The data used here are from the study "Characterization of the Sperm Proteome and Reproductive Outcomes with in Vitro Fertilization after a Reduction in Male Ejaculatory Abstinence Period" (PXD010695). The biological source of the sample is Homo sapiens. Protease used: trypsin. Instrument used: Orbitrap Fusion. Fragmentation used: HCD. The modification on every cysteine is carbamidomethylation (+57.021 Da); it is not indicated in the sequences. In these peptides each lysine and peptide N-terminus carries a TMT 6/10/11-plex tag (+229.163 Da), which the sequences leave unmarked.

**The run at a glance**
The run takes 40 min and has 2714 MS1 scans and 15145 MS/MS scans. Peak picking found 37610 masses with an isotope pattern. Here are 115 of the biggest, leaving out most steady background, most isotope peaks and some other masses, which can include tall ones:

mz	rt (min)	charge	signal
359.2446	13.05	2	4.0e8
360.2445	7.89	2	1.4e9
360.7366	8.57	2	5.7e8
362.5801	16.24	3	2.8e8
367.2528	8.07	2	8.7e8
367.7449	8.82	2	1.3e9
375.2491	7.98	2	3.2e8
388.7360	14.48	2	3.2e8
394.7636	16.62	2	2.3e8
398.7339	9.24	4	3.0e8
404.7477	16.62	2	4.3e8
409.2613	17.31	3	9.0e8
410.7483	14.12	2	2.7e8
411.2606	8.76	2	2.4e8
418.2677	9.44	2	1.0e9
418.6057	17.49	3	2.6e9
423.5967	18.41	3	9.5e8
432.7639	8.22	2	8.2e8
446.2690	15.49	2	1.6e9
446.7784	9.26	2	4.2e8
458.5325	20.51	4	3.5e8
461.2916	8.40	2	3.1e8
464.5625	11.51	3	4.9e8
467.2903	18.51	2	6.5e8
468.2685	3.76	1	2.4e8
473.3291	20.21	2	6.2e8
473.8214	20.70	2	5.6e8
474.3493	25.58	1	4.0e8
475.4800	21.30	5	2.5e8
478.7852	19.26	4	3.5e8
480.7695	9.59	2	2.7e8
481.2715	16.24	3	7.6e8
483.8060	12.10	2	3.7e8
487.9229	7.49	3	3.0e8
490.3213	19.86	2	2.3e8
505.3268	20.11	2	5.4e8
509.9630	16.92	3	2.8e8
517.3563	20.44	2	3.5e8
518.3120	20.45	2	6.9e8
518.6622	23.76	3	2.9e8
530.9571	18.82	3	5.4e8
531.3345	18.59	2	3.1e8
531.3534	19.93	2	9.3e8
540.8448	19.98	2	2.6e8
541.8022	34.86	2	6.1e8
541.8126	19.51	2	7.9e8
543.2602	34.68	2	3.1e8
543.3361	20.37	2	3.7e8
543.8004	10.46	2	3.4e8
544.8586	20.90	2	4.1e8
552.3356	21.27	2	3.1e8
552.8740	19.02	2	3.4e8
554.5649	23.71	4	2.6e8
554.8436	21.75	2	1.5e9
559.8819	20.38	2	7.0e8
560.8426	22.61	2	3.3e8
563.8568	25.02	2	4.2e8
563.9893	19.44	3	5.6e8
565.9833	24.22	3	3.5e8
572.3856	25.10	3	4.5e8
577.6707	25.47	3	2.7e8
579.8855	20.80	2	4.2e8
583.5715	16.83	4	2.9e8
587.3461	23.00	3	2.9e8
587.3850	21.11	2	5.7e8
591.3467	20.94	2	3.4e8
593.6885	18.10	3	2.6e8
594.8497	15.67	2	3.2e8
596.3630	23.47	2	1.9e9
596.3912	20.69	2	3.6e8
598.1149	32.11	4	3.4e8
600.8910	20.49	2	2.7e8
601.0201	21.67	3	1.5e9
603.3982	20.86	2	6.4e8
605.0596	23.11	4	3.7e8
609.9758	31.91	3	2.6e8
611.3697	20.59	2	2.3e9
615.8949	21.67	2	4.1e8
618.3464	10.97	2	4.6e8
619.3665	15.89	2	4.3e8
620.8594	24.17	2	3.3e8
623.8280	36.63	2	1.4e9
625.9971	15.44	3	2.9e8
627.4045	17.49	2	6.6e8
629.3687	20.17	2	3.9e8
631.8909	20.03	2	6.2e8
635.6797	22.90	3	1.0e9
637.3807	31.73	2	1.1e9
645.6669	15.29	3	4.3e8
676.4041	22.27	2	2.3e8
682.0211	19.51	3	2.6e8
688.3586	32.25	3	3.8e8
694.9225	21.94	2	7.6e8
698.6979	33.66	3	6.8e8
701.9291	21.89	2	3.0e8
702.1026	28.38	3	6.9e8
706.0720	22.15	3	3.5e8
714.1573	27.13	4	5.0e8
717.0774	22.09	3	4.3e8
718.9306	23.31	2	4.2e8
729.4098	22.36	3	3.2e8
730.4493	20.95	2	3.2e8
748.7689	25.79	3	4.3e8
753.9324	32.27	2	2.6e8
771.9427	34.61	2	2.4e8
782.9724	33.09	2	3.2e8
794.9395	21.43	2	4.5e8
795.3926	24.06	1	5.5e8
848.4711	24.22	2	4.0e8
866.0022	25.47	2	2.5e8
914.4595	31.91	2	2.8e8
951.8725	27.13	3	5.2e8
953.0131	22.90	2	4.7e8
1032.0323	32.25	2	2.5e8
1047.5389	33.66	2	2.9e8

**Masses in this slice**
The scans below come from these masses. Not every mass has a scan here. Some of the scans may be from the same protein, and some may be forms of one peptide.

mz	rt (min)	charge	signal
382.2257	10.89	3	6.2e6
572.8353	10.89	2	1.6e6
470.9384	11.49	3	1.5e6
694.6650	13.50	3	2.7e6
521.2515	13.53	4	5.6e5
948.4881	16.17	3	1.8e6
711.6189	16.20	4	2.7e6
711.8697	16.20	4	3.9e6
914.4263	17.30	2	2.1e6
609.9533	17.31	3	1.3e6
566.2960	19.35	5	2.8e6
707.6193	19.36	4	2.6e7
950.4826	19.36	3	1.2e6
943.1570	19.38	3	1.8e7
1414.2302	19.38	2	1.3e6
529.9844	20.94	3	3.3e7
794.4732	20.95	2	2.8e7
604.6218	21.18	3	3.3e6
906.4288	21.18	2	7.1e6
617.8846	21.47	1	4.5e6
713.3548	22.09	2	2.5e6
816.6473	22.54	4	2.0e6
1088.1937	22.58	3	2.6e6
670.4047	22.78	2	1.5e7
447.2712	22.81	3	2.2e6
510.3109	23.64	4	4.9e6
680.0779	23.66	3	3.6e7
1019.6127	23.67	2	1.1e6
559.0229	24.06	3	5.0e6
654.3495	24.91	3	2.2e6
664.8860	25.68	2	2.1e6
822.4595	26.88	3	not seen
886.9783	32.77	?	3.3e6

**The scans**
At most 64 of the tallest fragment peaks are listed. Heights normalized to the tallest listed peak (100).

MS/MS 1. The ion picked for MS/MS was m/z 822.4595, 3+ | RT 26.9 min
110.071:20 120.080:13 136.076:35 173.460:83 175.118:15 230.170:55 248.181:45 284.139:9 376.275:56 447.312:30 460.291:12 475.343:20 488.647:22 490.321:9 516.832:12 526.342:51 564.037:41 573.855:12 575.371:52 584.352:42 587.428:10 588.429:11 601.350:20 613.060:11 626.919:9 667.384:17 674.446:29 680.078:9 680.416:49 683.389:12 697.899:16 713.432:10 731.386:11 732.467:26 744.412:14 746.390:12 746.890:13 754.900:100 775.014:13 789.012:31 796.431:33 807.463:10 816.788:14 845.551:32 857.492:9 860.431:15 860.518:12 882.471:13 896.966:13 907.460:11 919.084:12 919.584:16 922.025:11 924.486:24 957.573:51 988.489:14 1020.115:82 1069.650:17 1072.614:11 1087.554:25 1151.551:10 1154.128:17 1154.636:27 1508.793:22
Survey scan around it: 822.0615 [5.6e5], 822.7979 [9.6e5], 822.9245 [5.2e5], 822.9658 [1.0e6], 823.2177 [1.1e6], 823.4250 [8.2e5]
Peak identities: 376.275 y1 +K; 447.312 y2 +A; 575.371 y3 +Q; 674.446 y4 +V; 860.518 y5 +W; 957.573 y6 +P; 919.584 b4; 460.291 b4(2+); 516.832 b5(2+) +L; 573.855 b6(2+) +N; 1508.793 b9 +SCD; 754.900 b9(2+); 746.390 b9-NH3(2+); 816.788 parent-NH3(3+); 120.080 imm(F); 230.170 whole tag; 746.890 b9-NH3(2+) 13C
Peptide: FKNALNSCDPWVQAK
How sure: secure, 99%

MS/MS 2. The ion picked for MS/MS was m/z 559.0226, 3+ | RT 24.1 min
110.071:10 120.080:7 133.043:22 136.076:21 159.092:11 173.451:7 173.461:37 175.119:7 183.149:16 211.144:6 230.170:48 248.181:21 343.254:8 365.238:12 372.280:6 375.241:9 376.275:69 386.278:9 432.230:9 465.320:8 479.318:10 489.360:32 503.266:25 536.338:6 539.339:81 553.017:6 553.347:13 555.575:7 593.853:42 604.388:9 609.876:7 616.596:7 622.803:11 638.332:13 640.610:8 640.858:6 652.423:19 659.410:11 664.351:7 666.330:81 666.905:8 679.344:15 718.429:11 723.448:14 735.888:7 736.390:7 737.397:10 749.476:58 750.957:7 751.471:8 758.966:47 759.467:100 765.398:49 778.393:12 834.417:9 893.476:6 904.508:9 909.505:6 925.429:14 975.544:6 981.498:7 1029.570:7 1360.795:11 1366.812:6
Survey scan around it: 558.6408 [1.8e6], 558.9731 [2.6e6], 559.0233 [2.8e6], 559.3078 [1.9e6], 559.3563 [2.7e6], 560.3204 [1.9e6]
Peak identities: 376.275 y1 +K; 489.360 y2 +I; 604.388 y3 +D; 718.429 y4 +N; 904.508 y5 +W; 975.544 y6 +A; 666.905 y7(2+) +K; 343.254 b1 +L; 386.278 b3(2+) +KA; 479.318 b4(2+) +W; 536.338 b5(2+) +N; 593.853 b6(2+) +D; 553.017 parent-H2O(3+); 553.347 parent-NH3(3+); 159.092 imm(W); 230.170 whole tag
Peptide: LKAWNDIK
How sure: secure, 99%
Likely also present: SDAYVCPLYK, charge 3, m/z 558.64; its peaks: 432.230 b2; 503.266 b3; 539.339 y2; 652.423 y3; 666.330 b4; 749.476 y4; 765.398 b5; 909.505 y5; 925.429 b6

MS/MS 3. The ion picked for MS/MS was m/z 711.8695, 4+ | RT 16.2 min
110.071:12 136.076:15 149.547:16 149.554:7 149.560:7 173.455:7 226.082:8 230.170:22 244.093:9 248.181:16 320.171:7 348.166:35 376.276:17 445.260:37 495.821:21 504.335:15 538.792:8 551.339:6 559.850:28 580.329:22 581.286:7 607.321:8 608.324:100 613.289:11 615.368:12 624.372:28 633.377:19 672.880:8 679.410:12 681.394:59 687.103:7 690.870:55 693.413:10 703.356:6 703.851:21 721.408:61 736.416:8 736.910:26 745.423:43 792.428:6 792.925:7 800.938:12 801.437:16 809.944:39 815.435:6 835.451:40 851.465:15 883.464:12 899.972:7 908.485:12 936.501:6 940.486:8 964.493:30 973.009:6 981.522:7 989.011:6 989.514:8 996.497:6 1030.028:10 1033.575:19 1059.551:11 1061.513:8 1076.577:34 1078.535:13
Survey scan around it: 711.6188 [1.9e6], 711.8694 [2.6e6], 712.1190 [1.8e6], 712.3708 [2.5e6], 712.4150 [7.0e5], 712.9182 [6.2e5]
Peak identities: 376.276 y1 +K; 504.335 y2 +Q; 633.377 y3 +E; 495.821 y4(2+) +K; 559.850 y5(2+) +Q; 624.372 y6(2+) +E; 681.394 y7(2+) +N; 745.423 y8(2+) +Q; 809.944 y9(2+) +E; 883.464 y10(2+) +M[+15.9949]; 940.486 y11(2+) +N; 445.260 b2 +TN; 608.324 b3 +Y; 721.408 b4 +I; 835.451 b5 +N; 964.493 b6 +E; 1078.535 b7 +N; 615.368 y3-H2O; 551.339 y5-NH3(2+); 672.880 y7-NH3(2+); 736.416 y8-H2O(2+); 736.910 y8-NH3(2+); 800.938 y9-H2O(2+); 801.437 y9-NH3(2+); 851.465 y10-CH4SO(2+); 908.485 y11-CH4SO(2+); 996.497 y12-NH3(2+); 1061.513 b7-NH3; 580.329 a3; 693.413 a4; 936.501 a6; 226.082 internal NE-H2O; 244.093 internal NE; 136.076 imm(Y); 230.170 whole tag
Peptide: TNYINENM[+15.9949]EQNEQKEQK picked at isotope +1
How sure: secure, 99%

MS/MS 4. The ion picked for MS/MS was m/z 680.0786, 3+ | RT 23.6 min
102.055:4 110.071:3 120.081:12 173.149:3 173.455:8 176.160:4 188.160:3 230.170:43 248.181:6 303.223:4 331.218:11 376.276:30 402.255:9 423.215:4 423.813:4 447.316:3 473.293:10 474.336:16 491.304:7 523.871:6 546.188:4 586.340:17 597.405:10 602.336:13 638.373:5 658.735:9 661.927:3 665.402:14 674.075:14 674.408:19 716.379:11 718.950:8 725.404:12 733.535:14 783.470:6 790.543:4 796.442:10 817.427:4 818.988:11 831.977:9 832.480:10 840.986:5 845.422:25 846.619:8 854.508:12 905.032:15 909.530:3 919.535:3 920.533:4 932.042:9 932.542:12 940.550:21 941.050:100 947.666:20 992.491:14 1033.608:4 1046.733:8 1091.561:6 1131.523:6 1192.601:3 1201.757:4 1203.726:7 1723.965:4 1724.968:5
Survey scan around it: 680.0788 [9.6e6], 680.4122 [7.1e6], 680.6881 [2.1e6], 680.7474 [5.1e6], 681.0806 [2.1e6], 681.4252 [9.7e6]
Peak identities: 376.276 y1 +K; 733.535 y2 +K; 846.619 y3 +L; 423.813 y3(2+); 947.666 y4 +T; 474.336 y4(2+); 1046.733 y5 +V; 523.871 y5(2+); 597.405 y6(2+) +F; 661.927 y7(2+) +E; 718.950 y8(2+) +N; 783.470 y9(2+) +E; 818.988 y10(2+) +A; 854.508 y11(2+) +A; 331.218 b1 +T; 402.255 b2 +A; 473.293 b3 +A; 602.336 b4 +E; 716.379 b5 +N; 845.422 b6 +E; 992.491 b7 +F; 1091.561 b8 +V; 1192.601 b9 +T; 831.977 b11(2+) +LK; 303.223 a1; 817.427 a6; 674.075 parent-H2O(3+); 674.408 parent-NH3(3+); 102.055 imm(E); 120.081 imm(F); 230.170 whole tag; 832.480 b11(2+) 13C
Peptide: TAAENEFVTLKK
How sure: secure, 99%

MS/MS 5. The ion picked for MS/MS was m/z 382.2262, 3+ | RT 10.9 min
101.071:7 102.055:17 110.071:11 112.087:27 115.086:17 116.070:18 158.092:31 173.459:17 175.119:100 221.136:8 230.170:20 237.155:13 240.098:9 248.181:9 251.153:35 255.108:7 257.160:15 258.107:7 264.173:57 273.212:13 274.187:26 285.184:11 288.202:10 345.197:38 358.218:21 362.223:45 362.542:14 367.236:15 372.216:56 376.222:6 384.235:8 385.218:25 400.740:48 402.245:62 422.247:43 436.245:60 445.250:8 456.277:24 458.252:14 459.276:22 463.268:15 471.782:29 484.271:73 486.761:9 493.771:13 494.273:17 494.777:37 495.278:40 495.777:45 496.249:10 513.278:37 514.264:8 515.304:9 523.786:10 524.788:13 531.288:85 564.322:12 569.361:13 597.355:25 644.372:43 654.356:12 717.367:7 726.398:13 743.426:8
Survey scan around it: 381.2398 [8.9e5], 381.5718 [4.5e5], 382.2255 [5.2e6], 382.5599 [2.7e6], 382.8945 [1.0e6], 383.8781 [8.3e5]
Peak identities: 175.119 y1 +R; 274.187 y2 +V; 402.245 y3 +Q; 531.288 y4 +E; 644.372 y5 +I; 400.740 y6(2+) +R; 345.197 b1 +D; 251.153 b2(2+) +R; 743.426 b4 +IE; 372.216 b4(2+); 436.245 b5(2+) +Q; 158.092 y1-NH3; 257.160 y2-NH3; 384.235 y3-H2O; 385.218 y3-NH3; 513.278 y4-H2O; 514.264 y4-NH3; 484.271 b2-NH3; 597.355 b3-NH3; 726.398 b4-NH3; 376.222 parent-H2O(3+); 240.098 internal EQ-H2O; 258.107 internal EQ; 101.071 imm(Q); 102.055 imm(E); 112.087 imm(R-NH3); 230.170 whole tag
Peptide: DRIEQVR
How sure: secure, 99%

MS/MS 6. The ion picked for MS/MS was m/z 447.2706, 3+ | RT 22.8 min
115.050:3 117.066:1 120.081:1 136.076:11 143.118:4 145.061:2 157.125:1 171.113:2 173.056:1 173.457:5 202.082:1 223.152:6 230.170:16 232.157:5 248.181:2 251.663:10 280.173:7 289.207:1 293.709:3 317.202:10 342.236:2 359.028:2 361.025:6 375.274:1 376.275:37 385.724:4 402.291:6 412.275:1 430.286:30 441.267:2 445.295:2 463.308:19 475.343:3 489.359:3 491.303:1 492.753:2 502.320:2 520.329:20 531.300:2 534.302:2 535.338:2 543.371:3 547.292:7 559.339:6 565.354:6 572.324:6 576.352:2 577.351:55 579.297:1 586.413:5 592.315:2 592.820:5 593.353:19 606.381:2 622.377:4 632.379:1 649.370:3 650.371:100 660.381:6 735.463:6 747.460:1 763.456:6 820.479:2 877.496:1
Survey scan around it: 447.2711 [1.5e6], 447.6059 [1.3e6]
Peak identities: 376.275 y1 +K; 463.308 y2 +S; 232.157 y2(2+); 520.329 y3 +G; 577.351 y4 +G; 747.460 y6 +GL; 317.202 b1 +S; 430.286 b2 +L; 593.353 b3 +Y; 650.371 b4 +G; 763.456 b5 +L; 820.479 b6 +G; 877.496 b7 +G; 445.295 y2-H2O; 223.152 y2-H2O(2+); 502.320 y3-H2O; 251.663 y3-H2O(2+); 559.339 y4-H2O; 280.173 y4-H2O(2+); 412.275 b2-H2O; 289.207 a1; 402.291 a2; 565.354 a3; 622.377 a4; 735.463 a5; 441.267 parent-H2O(3+); 115.050 internal GG; 117.066 internal GS-CO; 143.118 internal GL-CO; 145.061 internal GS; 171.113 internal GL; 202.082 internal GGS; 136.076 imm(Y); 230.170 whole tag
Peptide: SLYGLGGSK
How sure: secure, 99%

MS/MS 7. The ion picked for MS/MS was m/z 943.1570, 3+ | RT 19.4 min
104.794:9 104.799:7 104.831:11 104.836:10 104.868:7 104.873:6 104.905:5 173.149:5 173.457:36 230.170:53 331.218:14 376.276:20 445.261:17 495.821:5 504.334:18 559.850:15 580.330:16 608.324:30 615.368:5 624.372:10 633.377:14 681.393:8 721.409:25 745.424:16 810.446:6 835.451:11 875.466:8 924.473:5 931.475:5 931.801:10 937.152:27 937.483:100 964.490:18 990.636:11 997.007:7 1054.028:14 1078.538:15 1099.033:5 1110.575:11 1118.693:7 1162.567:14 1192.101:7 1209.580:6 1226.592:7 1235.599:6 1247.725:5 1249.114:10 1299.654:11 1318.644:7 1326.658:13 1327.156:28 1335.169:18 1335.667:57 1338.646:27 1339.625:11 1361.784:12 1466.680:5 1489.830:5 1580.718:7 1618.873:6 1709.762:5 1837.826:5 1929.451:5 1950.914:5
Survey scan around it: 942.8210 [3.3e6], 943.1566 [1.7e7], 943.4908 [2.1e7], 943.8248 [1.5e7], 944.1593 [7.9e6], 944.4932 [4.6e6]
Peak identities: 376.276 y1 +K; 504.334 y2 +Q; 633.377 y3 +E; 990.636 y4 +K; 495.821 y4(2+); 1118.693 y5 +Q; 559.850 y5(2+); 1247.725 y6 +E; 624.372 y6(2+); 1361.784 y7 +N; 681.393 y7(2+); 1489.830 y8 +Q; 745.424 y8(2+); 1618.873 y9 +E; 875.466 y10(2+) +M; 997.007 y12(2+) +EN; 1054.028 y13(2+) +N; 1110.575 y14(2+) +I; 1192.101 y15(2+) +Y; 1249.114 y16(2+) +N; 331.218 b1 +T; 445.261 b2 +N; 608.324 b3 +Y; 721.409 b4 +I; 835.451 b5 +N; 964.490 b6 +E; 1078.538 b7 +N; 1209.580 b8 +M; 1466.680 b10 +EQ; 1580.718 b11 +N; 1709.762 b12 +E; 1837.826 b13 +Q; 1162.567 b15(2+) +KE; 1226.592 b16(2+) +Q; 615.368 y3-H2O; 580.330 a3; 937.152 parent-H2O(3+); 937.483 parent-NH3(3+); 230.170 whole tag
Peptide: TNYINENMEQNEQKEQK
How sure: secure, 99%

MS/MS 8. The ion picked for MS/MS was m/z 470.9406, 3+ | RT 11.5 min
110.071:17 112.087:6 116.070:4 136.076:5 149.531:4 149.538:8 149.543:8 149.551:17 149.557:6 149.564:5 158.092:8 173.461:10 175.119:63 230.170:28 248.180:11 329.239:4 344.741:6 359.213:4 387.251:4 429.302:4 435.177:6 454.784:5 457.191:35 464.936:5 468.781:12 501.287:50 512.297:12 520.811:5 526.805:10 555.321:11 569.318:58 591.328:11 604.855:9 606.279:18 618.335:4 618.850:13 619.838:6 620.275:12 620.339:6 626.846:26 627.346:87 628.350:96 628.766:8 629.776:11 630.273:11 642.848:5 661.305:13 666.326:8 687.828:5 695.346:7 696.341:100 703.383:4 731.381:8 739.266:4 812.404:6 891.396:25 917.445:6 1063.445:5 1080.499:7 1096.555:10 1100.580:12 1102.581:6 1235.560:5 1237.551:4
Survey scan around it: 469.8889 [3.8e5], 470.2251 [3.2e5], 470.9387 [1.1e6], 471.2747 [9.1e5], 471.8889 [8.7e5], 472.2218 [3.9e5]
Peak identities: 175.119 y1 +R; 695.346 y6; 526.805 y7(2+) +K; 359.213 b1 +E; 387.251 b3(2+) +KG; 468.781 b4(2+) +Y; 512.297 b5(2+) +S; 569.318 b6(2+) +N; 618.850 b7(2+) +V; 158.092 y1-NH3; 464.936 parent-H2O(3+); 112.087 imm(R-NH3); 136.076 imm(Y); 230.170 whole tag
Peptide: EKGYSNVR
How sure: secure, 99%

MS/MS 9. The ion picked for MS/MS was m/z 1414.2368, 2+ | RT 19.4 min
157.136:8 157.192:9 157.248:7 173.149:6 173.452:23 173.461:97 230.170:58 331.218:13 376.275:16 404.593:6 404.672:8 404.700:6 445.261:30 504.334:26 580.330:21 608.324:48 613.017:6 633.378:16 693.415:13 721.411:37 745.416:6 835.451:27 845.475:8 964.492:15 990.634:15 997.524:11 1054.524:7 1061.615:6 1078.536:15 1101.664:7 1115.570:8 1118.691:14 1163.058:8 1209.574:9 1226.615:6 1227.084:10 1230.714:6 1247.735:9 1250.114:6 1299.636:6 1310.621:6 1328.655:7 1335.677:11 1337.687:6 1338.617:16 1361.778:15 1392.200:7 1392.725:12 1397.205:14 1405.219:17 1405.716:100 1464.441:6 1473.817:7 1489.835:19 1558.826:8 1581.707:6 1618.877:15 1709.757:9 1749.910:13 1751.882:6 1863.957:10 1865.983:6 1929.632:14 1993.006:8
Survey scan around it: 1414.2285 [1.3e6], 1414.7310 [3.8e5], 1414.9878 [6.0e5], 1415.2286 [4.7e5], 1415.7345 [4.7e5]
The same neutral mass as scan 7, at another charge and at about the same time. Shared peaks include scan 7's y3, y4, y5, y6, y7, y8, y8(2+) and y9.
Peak identities: 376.275 y1 +K; 504.334 y2 +Q; 633.378 y3 +E; 990.634 y4 +K; 1118.691 y5 +Q; 1247.735 y6 +E; 1361.778 y7 +N; 1489.835 y8 +Q; 745.416 y8(2+); 1618.877 y9 +E; 1749.910 y10 +M; 1863.957 y11 +N; 1993.006 y12 +E; 331.218 b1 +T; 445.261 b2 +N; 608.324 b3 +Y; 721.411 b4 +I; 835.451 b5 +N; 964.492 b6 +E; 1078.536 b7 +N; 1209.574 b8 +M; 1338.617 b9 +E; 1709.757 b12 +QNE; 1101.664 y5-NH3; 1230.714 y6-NH3; 580.330 a3; 693.415 a4; 1310.621 a9; 1405.219 parent-H2O(2+); 1405.716 parent-NH3(2+); 230.170 whole tag
Peptide: TNYINENMEQNEQKEQK
How sure: secure, 99%

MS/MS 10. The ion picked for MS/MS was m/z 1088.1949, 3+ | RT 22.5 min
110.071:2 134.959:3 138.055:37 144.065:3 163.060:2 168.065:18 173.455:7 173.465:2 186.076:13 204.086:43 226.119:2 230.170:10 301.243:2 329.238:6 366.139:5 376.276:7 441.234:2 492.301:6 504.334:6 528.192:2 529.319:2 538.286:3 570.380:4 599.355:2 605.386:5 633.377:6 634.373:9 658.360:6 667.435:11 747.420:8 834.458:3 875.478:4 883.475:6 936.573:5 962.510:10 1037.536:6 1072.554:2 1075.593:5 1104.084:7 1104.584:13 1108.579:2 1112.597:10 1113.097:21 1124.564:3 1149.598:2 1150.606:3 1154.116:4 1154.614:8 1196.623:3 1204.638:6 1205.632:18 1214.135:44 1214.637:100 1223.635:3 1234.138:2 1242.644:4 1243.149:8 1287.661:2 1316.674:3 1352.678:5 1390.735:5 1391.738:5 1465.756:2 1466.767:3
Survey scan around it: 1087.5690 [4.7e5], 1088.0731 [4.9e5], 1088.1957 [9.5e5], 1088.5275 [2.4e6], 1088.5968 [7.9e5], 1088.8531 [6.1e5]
Peak identities: 376.276 y1 +K; 504.334 y2 +Q; 633.377 y3 +E; 747.420 y4 +N; 875.478 y5 +Q; 962.510 y6 +S; 1075.593 y7 +L; 1204.638 y8 +E; 1390.735 y10 +SV; 329.238 b1 +V; 492.301 b2 +Y; 605.386 b3 +I; 834.458 b5 +ND; 1149.598 b8 +SVE; 301.243 a1; 138.055 HexNAc fragment; 144.065 HexNAc fragment; 168.065 HexNAc-2H2O; 186.076 HexNAc-H2O; 204.086 HexNAc; 366.139 HexHexNAc; 528.192 Hex2HexNAc; 1112.597 Y0(2+); 1214.135 Y1(2+); 230.170 whole tag; 1113.097 Y0(2+) 13C; 1150.606 b8 13C; 1214.637 Y1(2+) 13C; 1391.738 y10 13C
Peptide: VYINDSVELSQNEQK plus an N-glycan near 1038 Da; its composition is open
How sure: probable, 90%

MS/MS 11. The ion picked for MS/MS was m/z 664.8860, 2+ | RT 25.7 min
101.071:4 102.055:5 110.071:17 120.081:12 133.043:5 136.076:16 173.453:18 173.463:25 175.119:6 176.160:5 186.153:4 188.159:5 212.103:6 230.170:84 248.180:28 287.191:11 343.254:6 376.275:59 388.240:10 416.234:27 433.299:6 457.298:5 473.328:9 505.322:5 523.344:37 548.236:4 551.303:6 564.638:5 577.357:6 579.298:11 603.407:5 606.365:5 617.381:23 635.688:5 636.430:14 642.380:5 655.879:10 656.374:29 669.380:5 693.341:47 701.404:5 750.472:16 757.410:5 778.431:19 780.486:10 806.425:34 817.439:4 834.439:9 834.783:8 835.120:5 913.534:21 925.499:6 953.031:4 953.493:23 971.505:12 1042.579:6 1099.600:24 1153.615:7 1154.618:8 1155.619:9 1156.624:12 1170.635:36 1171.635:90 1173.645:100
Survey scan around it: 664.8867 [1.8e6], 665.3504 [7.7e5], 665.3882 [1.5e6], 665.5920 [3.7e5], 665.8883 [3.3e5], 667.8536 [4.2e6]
Peak identities: 376.275 y1 +K; 523.344 y2 +F; 636.430 y3 +I; 750.472 y4 +N; 913.534 y5 +Y; 1042.579 y6 +E; 287.191 b1 +G; 416.234 b2 +E; 579.298 b3 +Y; 693.341 b4 +N; 806.425 b5 +I; 953.493 b6 +F; 388.240 a2; 551.303 a3; 778.431 a5; 925.499 a6; 655.879 parent-H2O(2+); 656.374 parent-NH3(2+); 102.055 imm(E); 120.081 imm(F); 136.076 imm(Y); 230.170 whole tag
Peptide: GEYNIFK
How sure: secure, 99%

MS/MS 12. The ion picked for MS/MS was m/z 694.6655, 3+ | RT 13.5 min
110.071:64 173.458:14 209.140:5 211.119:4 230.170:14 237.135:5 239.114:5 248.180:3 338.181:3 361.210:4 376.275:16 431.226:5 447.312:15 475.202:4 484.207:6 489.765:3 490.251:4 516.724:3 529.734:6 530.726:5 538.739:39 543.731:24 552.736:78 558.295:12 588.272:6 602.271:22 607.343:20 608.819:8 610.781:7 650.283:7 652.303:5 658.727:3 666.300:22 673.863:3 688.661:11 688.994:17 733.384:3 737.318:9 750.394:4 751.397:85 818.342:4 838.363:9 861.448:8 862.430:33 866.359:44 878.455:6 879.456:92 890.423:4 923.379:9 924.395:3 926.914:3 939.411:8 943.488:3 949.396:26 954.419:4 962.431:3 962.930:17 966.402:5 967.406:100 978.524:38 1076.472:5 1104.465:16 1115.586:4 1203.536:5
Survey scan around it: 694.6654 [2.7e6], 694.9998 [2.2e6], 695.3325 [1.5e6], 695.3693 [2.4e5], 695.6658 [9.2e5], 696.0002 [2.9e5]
Peak identities: 376.275 y1 +K; 447.312 y2 +A; 607.343 y3 +C; 751.397 y5 +GS; 879.456 y6 +Q; 978.524 y7 +V; 489.765 y7(2+); 1115.586 y8 +H; 558.295 y8(2+); 608.819 y9(2+) +T; 361.210 b1 +M; 490.251 b2 +E; 650.283 b3 +C; 737.318 b4 +S; 866.359 b5 +E; 967.406 b6 +T; 1104.465 b7 +H; 552.736 b7(2+); 1203.536 b8 +V; 602.271 b8(2+); 666.300 b9(2+) +Q; 818.342 b12(2+) +GSC; 733.384 y5-H2O; 861.448 y6-H2O; 862.430 y6-NH3; 431.226 y6-H2O(2+); 949.396 b6-H2O; 543.731 b7-H2O(2+); 838.363 a5; 939.411 a6; 1076.472 a7; 688.661 parent-H2O(3+); 688.994 parent-NH3(3+); 209.140 internal HV-CO; 211.119 internal TH-CO; 237.135 internal HV; 239.114 internal TH; 338.181 internal THV; 110.071 imm(H); 230.170 whole tag
Peptide: MECSETHVQGSCAK
How sure: secure, 99%

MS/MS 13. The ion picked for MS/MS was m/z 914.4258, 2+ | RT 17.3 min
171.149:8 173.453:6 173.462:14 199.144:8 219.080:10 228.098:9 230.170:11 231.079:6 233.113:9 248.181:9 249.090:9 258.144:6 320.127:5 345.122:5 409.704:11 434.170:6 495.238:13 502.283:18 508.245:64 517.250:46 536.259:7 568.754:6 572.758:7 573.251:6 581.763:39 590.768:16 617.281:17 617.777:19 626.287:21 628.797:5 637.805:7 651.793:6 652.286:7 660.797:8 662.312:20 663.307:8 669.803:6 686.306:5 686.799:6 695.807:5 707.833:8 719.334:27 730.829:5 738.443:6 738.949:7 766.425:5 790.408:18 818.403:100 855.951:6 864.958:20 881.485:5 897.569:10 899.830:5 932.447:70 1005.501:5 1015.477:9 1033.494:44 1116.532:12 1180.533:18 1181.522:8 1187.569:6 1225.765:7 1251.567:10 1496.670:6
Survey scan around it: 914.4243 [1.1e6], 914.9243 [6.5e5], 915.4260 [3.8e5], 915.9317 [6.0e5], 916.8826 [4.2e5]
Peak identities: 233.113 y2 +VD; 502.283 b4; 662.312 b5 +C; 719.334 b6 +G; 818.403 b7 +V; 932.447 b8 +N; 1033.494 b9 +T; 1180.533 b10 +M[+15.9949]; 1251.567 b11 +A; 1496.670 b14 +SSA; 1015.477 b9-H2O; 1116.532 b10-CH4SO; 1187.569 b11-CH4SO; 790.408 a7; 1005.501 a9; 258.144 internal SAV; 320.127 internal TM[+15.9949]A; 434.170 internal NTM[+15.9949]A; 230.170 whole tag
Peptide: GSGACGVNTM[+15.9949]ASSAVVD
How sure: secure, 99%

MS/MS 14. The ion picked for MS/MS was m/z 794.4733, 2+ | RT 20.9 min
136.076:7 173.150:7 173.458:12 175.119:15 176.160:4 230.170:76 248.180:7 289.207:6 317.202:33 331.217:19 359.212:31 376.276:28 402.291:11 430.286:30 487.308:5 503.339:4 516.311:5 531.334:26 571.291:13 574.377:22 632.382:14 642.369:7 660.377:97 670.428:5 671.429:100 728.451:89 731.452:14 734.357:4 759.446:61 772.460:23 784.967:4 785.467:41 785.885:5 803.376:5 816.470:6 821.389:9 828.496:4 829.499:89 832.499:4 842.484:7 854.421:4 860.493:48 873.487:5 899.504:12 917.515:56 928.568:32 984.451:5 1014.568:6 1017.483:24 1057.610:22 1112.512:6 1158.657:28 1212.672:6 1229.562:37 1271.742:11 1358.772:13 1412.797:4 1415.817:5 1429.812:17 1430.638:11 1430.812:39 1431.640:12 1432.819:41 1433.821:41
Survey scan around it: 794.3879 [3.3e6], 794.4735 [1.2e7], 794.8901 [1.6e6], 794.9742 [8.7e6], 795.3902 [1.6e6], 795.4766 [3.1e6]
Peak identities: 376.276 y1 +K; 574.377 y3 +PT; 671.429 y4 +P; 728.451 y5 +G; 829.499 y6 +T; 928.568 y7 +V; 1057.610 y8 +E; 1158.657 y9 +T; 1271.742 y10 +L; 317.202 b1 +S; 430.286 b2 +L; 531.334 b3 +T; 660.377 b4 +E; 759.446 b5 +V; 860.493 b6 +T; 917.515 b7 +G; 1014.568 b8 +P; 1212.672 b10 +PT; 642.369 b4-H2O; 842.484 b6-H2O; 899.504 b7-H2O; 289.207 a1; 402.291 a2; 503.339 a3; 632.382 a4; 731.452 a5; 832.499 a6; 785.467 parent-H2O(2+); 230.170 whole tag
Peptide: SLTEVTGPPTK
How sure: secure, 99%
Likely also present: EPDYSYQMAVR, charge 2, m/z 794.39; its peaks: 175.119 y1; 571.291 b3; 734.357 b4; 821.389 b5; 854.421 y7; 984.451 b6; 1017.483 y8; 1112.512 b7; 1229.562 y10

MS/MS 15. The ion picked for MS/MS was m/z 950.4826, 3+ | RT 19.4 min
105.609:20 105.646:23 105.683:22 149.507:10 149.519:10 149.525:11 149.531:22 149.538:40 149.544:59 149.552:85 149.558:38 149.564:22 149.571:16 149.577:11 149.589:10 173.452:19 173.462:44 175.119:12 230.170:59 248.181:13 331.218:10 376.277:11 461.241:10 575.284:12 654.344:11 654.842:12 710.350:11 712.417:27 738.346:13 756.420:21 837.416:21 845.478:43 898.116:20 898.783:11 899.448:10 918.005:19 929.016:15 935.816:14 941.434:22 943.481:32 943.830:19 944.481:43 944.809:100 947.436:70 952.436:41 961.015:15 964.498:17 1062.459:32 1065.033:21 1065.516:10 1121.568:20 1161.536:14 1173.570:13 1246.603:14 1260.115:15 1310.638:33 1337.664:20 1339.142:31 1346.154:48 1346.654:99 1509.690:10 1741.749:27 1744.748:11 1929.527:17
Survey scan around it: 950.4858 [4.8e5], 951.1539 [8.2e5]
Peak identities: 376.277 y1 +K; 756.420 y8(2+); 943.481 y11(2+) +NME; 1065.033 y13(2+) +NE; 1121.568 y14(2+) +I; 1260.115 y16(2+) +NY; 331.218 b1 +T; 964.498 b6; 1173.570 b15(2+); 944.481 parent-H2O(3+); 944.809 parent-NH3(3+); 230.170 whole tag
Peptide: TNYINENMEQNEQKEQK and a sodium ion in place of a proton (+21.982 Da), position not fixed by the fragments
How sure: outside chance, 35%

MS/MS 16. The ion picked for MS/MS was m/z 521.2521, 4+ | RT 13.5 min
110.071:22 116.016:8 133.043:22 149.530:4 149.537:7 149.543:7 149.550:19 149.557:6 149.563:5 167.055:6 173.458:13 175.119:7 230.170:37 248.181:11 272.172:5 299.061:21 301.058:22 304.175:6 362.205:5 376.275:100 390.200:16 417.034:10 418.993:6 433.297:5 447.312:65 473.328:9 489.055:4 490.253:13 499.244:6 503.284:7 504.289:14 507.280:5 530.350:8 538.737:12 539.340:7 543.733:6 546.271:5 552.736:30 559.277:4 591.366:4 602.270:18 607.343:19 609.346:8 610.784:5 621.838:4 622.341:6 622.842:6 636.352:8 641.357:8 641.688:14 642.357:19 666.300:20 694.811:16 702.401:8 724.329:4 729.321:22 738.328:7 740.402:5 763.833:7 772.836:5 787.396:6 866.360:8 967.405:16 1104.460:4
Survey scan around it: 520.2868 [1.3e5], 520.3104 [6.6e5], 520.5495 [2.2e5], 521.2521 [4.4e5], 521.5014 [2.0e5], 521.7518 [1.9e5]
The same neutral mass as scan 12, in a different charge state and at about the same time. Recurring here: that scan's b6, b7, b7(2+), b8(2+), b9(2+), y1, y2 and y3.
Peak identities: 376.275 y1 +K; 447.312 y2 +A; 607.343 y3 +C; 304.175 y3(2+); 490.253 b2 +ME; 866.360 b5 +CSE; 967.405 b6 +T; 1104.460 b7 +H; 552.736 b7(2+); 602.270 b8(2+) +V; 666.300 b9(2+) +Q; 694.811 b10(2+) +G; 738.328 b11(2+) +S; 543.733 b7-H2O(2+); 729.321 b11-H2O(2+); 110.071 imm(H); 133.043 imm(C(cam)); 230.170 whole tag
Peptide: MECSETHVQGSCAK
How sure: secure, 99%

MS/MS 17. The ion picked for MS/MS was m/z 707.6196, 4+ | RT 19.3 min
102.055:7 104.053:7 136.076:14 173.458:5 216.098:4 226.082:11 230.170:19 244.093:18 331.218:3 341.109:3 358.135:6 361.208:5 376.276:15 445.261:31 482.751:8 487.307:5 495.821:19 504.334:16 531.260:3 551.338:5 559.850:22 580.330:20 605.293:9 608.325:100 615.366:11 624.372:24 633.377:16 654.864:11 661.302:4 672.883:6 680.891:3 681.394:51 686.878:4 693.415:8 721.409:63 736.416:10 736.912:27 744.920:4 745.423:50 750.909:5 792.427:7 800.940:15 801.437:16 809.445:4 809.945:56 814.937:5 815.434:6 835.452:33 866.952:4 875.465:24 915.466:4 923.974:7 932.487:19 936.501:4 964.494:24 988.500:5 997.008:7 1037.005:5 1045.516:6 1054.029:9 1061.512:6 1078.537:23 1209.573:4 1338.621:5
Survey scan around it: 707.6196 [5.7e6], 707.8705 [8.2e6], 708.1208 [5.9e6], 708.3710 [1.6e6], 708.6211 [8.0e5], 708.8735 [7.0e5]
Same neutral mass as scan 7, at another charge and at about the same time. Shared peaks include that scan's y4(2+), y5(2+), y6(2+), y7(2+), y8(2+), y10(2+), y12(2+) and y13(2+).
Peak identities: 376.276 y1 +K; 504.334 y2 +Q; 633.377 y3 +E; 495.821 y4(2+) +K; 559.850 y5(2+) +Q; 624.372 y6(2+) +E; 681.394 y7(2+) +N; 745.423 y8(2+) +Q; 809.945 y9(2+) +E; 875.465 y10(2+) +M; 932.487 y11(2+) +N; 997.008 y12(2+) +E; 1054.029 y13(2+) +N; 331.218 b1 +T; 445.261 b2 +N; 608.325 b3 +Y; 721.409 b4 +I; 835.452 b5 +N; 964.494 b6 +E; 1078.537 b7 +N; 1209.573 b8 +M; 1338.621 b9 +E; 487.307 y2-NH3; 615.366 y3-H2O; 551.338 y5-NH3(2+); 672.883 y7-NH3(2+); 736.416 y8-H2O(2+); 736.912 y8-NH3(2+); 800.940 y9-H2O(2+); 801.437 y9-NH3(2+); 866.952 y10-NH3(2+); 923.974 y11-NH3(2+); 988.500 y12-NH3(2+); 1045.516 y13-NH3(2+); 1061.512 b7-NH3; 580.330 a3; 693.415 a4; 936.501 a6; 216.098 internal NE-CO; 226.082 internal NE-H2O; 244.093 internal NE; 358.135 internal NEN; 102.055 imm(E); 104.053 imm(M); 136.076 imm(Y); 230.170 whole tag
Peptide: TNYINENMEQNEQKEQK
How sure: secure, 99%

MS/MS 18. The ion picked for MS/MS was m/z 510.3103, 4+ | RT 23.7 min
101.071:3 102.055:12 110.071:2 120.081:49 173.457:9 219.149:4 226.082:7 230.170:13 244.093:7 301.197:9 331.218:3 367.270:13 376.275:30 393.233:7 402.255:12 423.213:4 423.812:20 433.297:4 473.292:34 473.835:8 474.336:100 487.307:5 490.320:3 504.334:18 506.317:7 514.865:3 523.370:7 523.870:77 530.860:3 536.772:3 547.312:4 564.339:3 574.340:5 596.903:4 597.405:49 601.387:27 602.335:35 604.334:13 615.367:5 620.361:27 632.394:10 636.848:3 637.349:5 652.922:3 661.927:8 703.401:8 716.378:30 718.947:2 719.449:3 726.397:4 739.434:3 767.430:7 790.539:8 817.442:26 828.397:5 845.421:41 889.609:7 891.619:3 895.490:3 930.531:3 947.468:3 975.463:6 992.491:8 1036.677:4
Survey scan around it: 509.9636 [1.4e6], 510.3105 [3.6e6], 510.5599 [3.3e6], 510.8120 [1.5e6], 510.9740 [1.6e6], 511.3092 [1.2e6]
Same neutral mass as scan 4, at another charge and at about the same time. Shared peaks include scan 4's b7, y1, y3(2+), y4(2+), y5(2+), y6(2+), y7(2+) and y8(2+).
Peak identities: 376.275 y1 +K; 367.270 y2(2+) +K; 423.812 y3(2+) +L; 474.336 y4(2+) +T; 523.870 y5(2+) +V; 597.405 y6(2+) +F; 661.927 y7(2+) +E; 718.947 y8(2+) +N; 331.218 b1 +T; 402.255 b2 +A; 473.292 b3 +A; 602.335 b4 +E; 716.378 b5 +N; 845.421 b6 +E; 992.491 b7 +F; 514.865 y5-H2O(2+); 652.922 y7-H2O(2+); 828.397 b6-NH3; 975.463 b7-NH3; 574.340 a4; 226.082 internal EN-H2O; 244.093 internal EN; 102.055 imm(E); 120.081 imm(F); 230.170 whole tag; 719.449 y8(2+) 13C
Peptide: TAAENEFVTLKK
How sure: secure, 99%

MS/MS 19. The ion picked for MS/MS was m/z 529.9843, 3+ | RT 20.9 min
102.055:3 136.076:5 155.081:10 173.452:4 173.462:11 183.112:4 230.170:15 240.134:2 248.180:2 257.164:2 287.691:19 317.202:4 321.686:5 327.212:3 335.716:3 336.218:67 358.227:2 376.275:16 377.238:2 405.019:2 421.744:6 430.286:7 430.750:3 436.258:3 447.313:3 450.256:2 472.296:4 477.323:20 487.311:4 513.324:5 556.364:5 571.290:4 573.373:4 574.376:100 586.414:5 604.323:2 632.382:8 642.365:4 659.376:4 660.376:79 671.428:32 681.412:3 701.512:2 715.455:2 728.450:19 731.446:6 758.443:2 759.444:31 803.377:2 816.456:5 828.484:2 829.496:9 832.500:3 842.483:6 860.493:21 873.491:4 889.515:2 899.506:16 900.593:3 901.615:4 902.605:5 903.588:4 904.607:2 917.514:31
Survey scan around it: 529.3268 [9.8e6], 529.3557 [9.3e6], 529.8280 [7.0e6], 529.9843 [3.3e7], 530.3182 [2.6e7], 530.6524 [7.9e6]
The same neutral mass as scan 14, in a different charge state and at about the same time. Shared peaks include scan 14's b5, b6, b7, y1, y3, y4, y5 and y6.
Peak identities: 376.275 y1 +K; 477.323 y2 +T; 574.376 y3 +P; 287.691 y3(2+); 671.428 y4 +P; 336.218 y4(2+); 728.450 y5 +G; 829.496 y6 +T; 317.202 b1 +S; 430.286 b2 +L; 660.376 b4 +TE; 759.444 b5 +V; 860.493 b6 +T; 917.514 b7 +G; 556.364 y3-H2O; 327.212 y4-H2O(2+); 513.324 b3-H2O; 642.365 b4-H2O; 842.483 b6-H2O; 899.506 b7-H2O; 632.382 a4; 731.446 a5; 832.500 a6; 889.515 a7; 155.081 internal GP; 102.055 imm(E); 230.170 whole tag
Peptide: SLTEVTGPPTK
How sure: secure, 99%

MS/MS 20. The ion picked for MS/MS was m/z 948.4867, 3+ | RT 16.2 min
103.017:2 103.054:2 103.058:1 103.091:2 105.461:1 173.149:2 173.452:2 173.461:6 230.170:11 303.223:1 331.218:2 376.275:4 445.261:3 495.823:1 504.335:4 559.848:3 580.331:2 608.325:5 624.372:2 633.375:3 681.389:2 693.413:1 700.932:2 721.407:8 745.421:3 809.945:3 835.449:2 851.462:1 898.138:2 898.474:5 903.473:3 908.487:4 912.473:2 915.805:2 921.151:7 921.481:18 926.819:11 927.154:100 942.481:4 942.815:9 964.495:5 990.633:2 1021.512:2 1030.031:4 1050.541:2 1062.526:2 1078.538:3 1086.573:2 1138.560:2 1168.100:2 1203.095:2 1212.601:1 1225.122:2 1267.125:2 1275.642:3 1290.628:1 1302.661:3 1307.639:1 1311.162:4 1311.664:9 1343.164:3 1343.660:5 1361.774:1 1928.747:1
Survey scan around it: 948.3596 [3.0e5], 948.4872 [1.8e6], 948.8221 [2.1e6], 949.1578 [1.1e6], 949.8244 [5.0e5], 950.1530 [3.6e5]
Against scan 9, the neutral mass is about 15.98 Da heavier. Shared peaks include scan 9's b6, b7, y1, y2, y3, y4, y7 and y8(2+).
Peak identities: 376.275 y1 +K; 504.335 y2 +Q; 633.375 y3 +E; 990.633 y4 +K; 495.823 y4(2+); 559.848 y5(2+) +Q; 624.372 y6(2+) +E; 1361.774 y7 +N; 681.389 y7(2+); 745.421 y8(2+) +Q; 809.945 y9(2+) +E; 331.218 b1 +T; 445.261 b2 +N; 608.325 b3 +Y; 721.407 b4 +I; 835.449 b5 +N; 964.495 b6 +E; 1078.538 b7 +N; 303.223 a1; 580.331 a3; 693.413 a4; 1050.541 a7; 927.154 parent-CH4SO(3+); 942.481 parent-H2O(3+); 942.815 parent-NH3(3+); 230.170 whole tag
Peptide: TNYINENM[+15.9949]EQNEQKEQK
How sure: secure, 99%

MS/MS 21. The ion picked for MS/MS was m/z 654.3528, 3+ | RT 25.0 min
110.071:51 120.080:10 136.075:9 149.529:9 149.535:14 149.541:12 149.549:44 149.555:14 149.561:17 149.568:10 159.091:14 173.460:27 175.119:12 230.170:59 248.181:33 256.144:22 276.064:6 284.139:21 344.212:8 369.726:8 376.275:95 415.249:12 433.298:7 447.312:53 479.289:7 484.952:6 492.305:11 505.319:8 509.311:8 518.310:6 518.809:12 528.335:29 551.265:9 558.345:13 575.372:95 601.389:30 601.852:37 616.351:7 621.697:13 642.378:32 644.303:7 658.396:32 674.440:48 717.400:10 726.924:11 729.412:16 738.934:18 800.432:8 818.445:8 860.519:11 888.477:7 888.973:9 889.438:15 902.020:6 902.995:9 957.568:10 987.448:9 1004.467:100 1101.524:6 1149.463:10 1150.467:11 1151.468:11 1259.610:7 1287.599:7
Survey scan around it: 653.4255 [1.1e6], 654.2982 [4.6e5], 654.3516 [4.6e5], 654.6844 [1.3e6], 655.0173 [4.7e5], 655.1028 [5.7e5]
Against scan 1, the neutral mass is about 504.32 Da lighter. Recurring here: scan 1's y1, y2, y3, y4, y5 and y6. Moved by the same mass: that scan's b9 to 1004.467 (b7 here).
Peak identities: 376.275 y1 +K; 447.312 y2 +A; 575.372 y3 +Q; 674.440 y4 +V; 860.519 y5 +W; 957.568 y6 +P; 479.289 y6(2+); 344.212 b1 +N; 415.249 b2 +A; 528.335 b3 +L; 642.378 b4 +N; 729.412 b5 +S; 889.438 b6 +C; 1004.467 b7 +D; 1101.524 b8 +P; 1287.599 b9 +W; 558.345 y3-NH3; 987.448 b7-NH3; 1259.610 a9; 256.144 internal PW-CO; 276.064 internal CD; 284.139 internal PW; 159.091 imm(W); 230.170 whole tag
Peptide: NALNSCDPWVQAK
How sure: secure, 99%

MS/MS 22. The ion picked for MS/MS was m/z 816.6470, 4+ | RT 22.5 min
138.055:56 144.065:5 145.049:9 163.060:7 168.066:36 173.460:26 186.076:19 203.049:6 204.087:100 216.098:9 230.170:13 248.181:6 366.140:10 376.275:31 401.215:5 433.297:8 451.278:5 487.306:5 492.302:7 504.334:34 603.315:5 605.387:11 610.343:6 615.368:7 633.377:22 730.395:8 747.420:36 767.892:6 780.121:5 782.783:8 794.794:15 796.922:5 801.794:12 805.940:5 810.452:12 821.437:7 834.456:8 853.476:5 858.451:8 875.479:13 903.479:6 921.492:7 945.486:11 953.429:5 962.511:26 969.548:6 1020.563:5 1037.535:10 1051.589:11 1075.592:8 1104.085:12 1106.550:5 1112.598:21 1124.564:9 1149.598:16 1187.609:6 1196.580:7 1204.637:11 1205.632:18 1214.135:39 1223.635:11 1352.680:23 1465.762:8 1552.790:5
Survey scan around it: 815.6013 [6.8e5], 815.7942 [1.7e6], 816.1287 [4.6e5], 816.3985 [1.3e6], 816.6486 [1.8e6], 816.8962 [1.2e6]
Peak identities: 376.275 y1 +K; 504.334 y2 +Q; 633.377 y3 +E; 747.420 y4 +N; 875.479 y5 +Q; 962.511 y6 +S; 1075.592 y7 +L; 1204.637 y8 +E; 492.302 b2 +VY; 605.387 b3 +I; 834.456 b5 +ND; 921.492 b6 +S; 1020.563 b7 +V; 1149.598 b8 +E; 487.306 y2-NH3; 615.368 y3-H2O; 730.395 y4-NH3; 858.451 y5-NH3; 945.486 y6-NH3; 1187.609 y8-NH3; 903.479 b6-H2O; 138.055 HexNAc fragment; 144.065 HexNAc fragment; 168.066 HexNAc-2H2O; 186.076 HexNAc-H2O; 204.087 HexNAc; 366.140 HexHexNAc; 1112.598 Y0(2+); 1214.135 Y1(2+); 216.098 internal SQ; 230.170 whole tag; 1205.632 y8 13C
Peptide: VYIN[+1038.3751]DSVELSQNEQK picked at isotope +1
How sure: probable, 90%

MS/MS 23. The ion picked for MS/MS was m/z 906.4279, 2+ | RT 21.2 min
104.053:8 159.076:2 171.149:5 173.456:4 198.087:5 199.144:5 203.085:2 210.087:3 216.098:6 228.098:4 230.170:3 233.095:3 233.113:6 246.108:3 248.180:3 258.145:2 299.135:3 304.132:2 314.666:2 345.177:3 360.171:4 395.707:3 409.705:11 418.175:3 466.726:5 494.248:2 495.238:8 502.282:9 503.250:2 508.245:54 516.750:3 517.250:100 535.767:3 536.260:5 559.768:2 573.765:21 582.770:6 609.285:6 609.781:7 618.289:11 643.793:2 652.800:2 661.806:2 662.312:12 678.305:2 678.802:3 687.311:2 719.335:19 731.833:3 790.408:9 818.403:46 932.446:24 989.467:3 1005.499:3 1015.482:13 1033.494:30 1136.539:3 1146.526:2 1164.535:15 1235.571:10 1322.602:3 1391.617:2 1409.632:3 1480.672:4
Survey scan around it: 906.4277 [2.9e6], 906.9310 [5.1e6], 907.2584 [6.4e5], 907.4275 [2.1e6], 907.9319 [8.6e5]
Relative to scan 13, the neutral mass is about 16.00 Da lighter. Recurring here: scan 13's b4, b5, b6, b7, b8, b9 and y2. Moved by the same mass: that scan's b10 to 1164.535, b11 to 1235.571, b14 to 1480.672.
Peak identities: 233.113 y2 +VD; 502.282 b4; 662.312 b5 +C; 719.335 b6 +G; 818.403 b7 +V; 932.446 b8 +N; 1033.494 b9 +T; 1164.535 b10 +M; 1235.571 b11 +A; 1322.602 b12 +S; 1409.632 b13 +S; 1480.672 b14 +A; 1015.482 b9-H2O; 1146.526 b10-H2O; 1391.617 b13-H2O; 790.408 a7; 1005.499 a9; 1136.539 a10; 198.087 internal SGA-H2O; 216.098 internal SGA; 228.098 internal ASS-H2O; 246.108 internal ASS; 258.145 internal SAV; 304.132 internal TMA; 345.177 internal SSAV; 418.175 internal NTMA; 104.053 imm(M); 230.170 whole tag
Peptide: GSGACGVNTMASSAVVD
How sure: secure, 99%

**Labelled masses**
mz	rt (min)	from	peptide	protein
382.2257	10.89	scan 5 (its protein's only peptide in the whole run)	DRIEQVR	SPATA19 (rests on one peptide)
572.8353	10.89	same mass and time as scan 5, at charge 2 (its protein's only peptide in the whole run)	DRIEQVR	SPATA19 (rests on one peptide)
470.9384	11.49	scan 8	EKGYSNVR	GARIN3
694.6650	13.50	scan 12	MECSETHVQGSCAK	LRRC37B
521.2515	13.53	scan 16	MECSETHVQGSCAK	LRRC37B
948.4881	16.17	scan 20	TNYINENM[+15.9949]EQNEQKEQK	LRRC37B
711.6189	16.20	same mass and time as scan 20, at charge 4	TNYINENM[+15.9949]EQNEQKEQK	LRRC37B
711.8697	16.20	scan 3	TNYINENM[+15.9949]EQNEQKEQK picked at isotope +1	LRRC37B
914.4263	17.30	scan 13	GSGACGVNTM[+15.9949]ASSAVVD	CTSF
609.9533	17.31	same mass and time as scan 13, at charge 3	GSGACGVNTM[+15.9949]ASSAVVD	CTSF
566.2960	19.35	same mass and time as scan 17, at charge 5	TNYINENMEQNEQKEQK	LRRC37B
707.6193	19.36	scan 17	TNYINENMEQNEQKEQK	LRRC37B
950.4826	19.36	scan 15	TNYINENMEQNEQKEQK plus a sodium ion in place of a proton (+21.982 Da), site not determined (only a guess)	LRRC37B, if the peptide is right
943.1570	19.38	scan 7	TNYINENMEQNEQKEQK	LRRC37B
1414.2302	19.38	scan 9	TNYINENMEQNEQKEQK	LRRC37B
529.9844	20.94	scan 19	SLTEVTGPPTK	LRRC37B
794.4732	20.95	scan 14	SLTEVTGPPTK	LRRC37B
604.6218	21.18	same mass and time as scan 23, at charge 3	GSGACGVNTMASSAVVD	CTSF
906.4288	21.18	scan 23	GSGACGVNTMASSAVVD	CTSF
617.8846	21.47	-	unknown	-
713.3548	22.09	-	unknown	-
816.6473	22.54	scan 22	VYIN[+1038.3751]DSVELSQNEQK picked at isotope +1	CTSF
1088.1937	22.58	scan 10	VYINDSVELSQNEQK carrying about 1038 Da of N-glycan of unsettled composition	CTSF
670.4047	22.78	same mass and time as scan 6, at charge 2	SLYGLGGSK	KRT6A (or a close relative), a contaminant
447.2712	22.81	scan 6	SLYGLGGSK	KRT6A (or a close relative), a contaminant
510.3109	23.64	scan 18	TAAENEFVTLKK	KRT6A (or a close relative), a contaminant
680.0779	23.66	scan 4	TAAENEFVTLKK	KRT6A (or a close relative), a contaminant
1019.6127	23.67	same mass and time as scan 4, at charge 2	TAAENEFVTLKK	KRT6A (or a close relative), a contaminant
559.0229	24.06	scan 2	LKAWNDIK	RPL4
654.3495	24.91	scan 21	NALNSCDPWVQAK	HEATR5B
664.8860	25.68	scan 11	GEYNIFK	GARIN3
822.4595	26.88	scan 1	FKNALNSCDPWVQAK	HEATR5B
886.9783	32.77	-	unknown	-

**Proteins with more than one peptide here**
- Scans 1 and 21: 2 peptides of HEAT repeat-containing protein 5B (HEATR5B, Q9P2D3). These scans cover residues 1889-1903 of its 2071 residues.
- Scans 3, 7, 9, 12, 14, 16, 17, 19 and 20: 3 peptides of Leucine-rich repeat-containing protein 37B (LRRC37B, Q96QE4). These scans cover residues 484-494, 828-841 and 873-889 of its 947 residues. Scan 15 may belong here too.
- Scans 4, 6 and 18: 2 peptides of Keratin, type II cytoskeletal 6A (KRT6A, P02538), a common contaminant. These scans cover residues 60-68 and 261-272 of its 564 residues. Each could also come from a close relative.
- Scans 8 and 11: 2 peptides of Golgi-associated RAB2 interactor protein 3 (GARIN3, Q8TC56). These scans cover residues 36-42 and 482-489 of its 605 residues.
- Scans 10, 13, 22 and 23: 2 peptides of Cathepsin F (CTSF, Q9UBX1). These scans cover residues 375-389 and 468-484 of its 484 residues.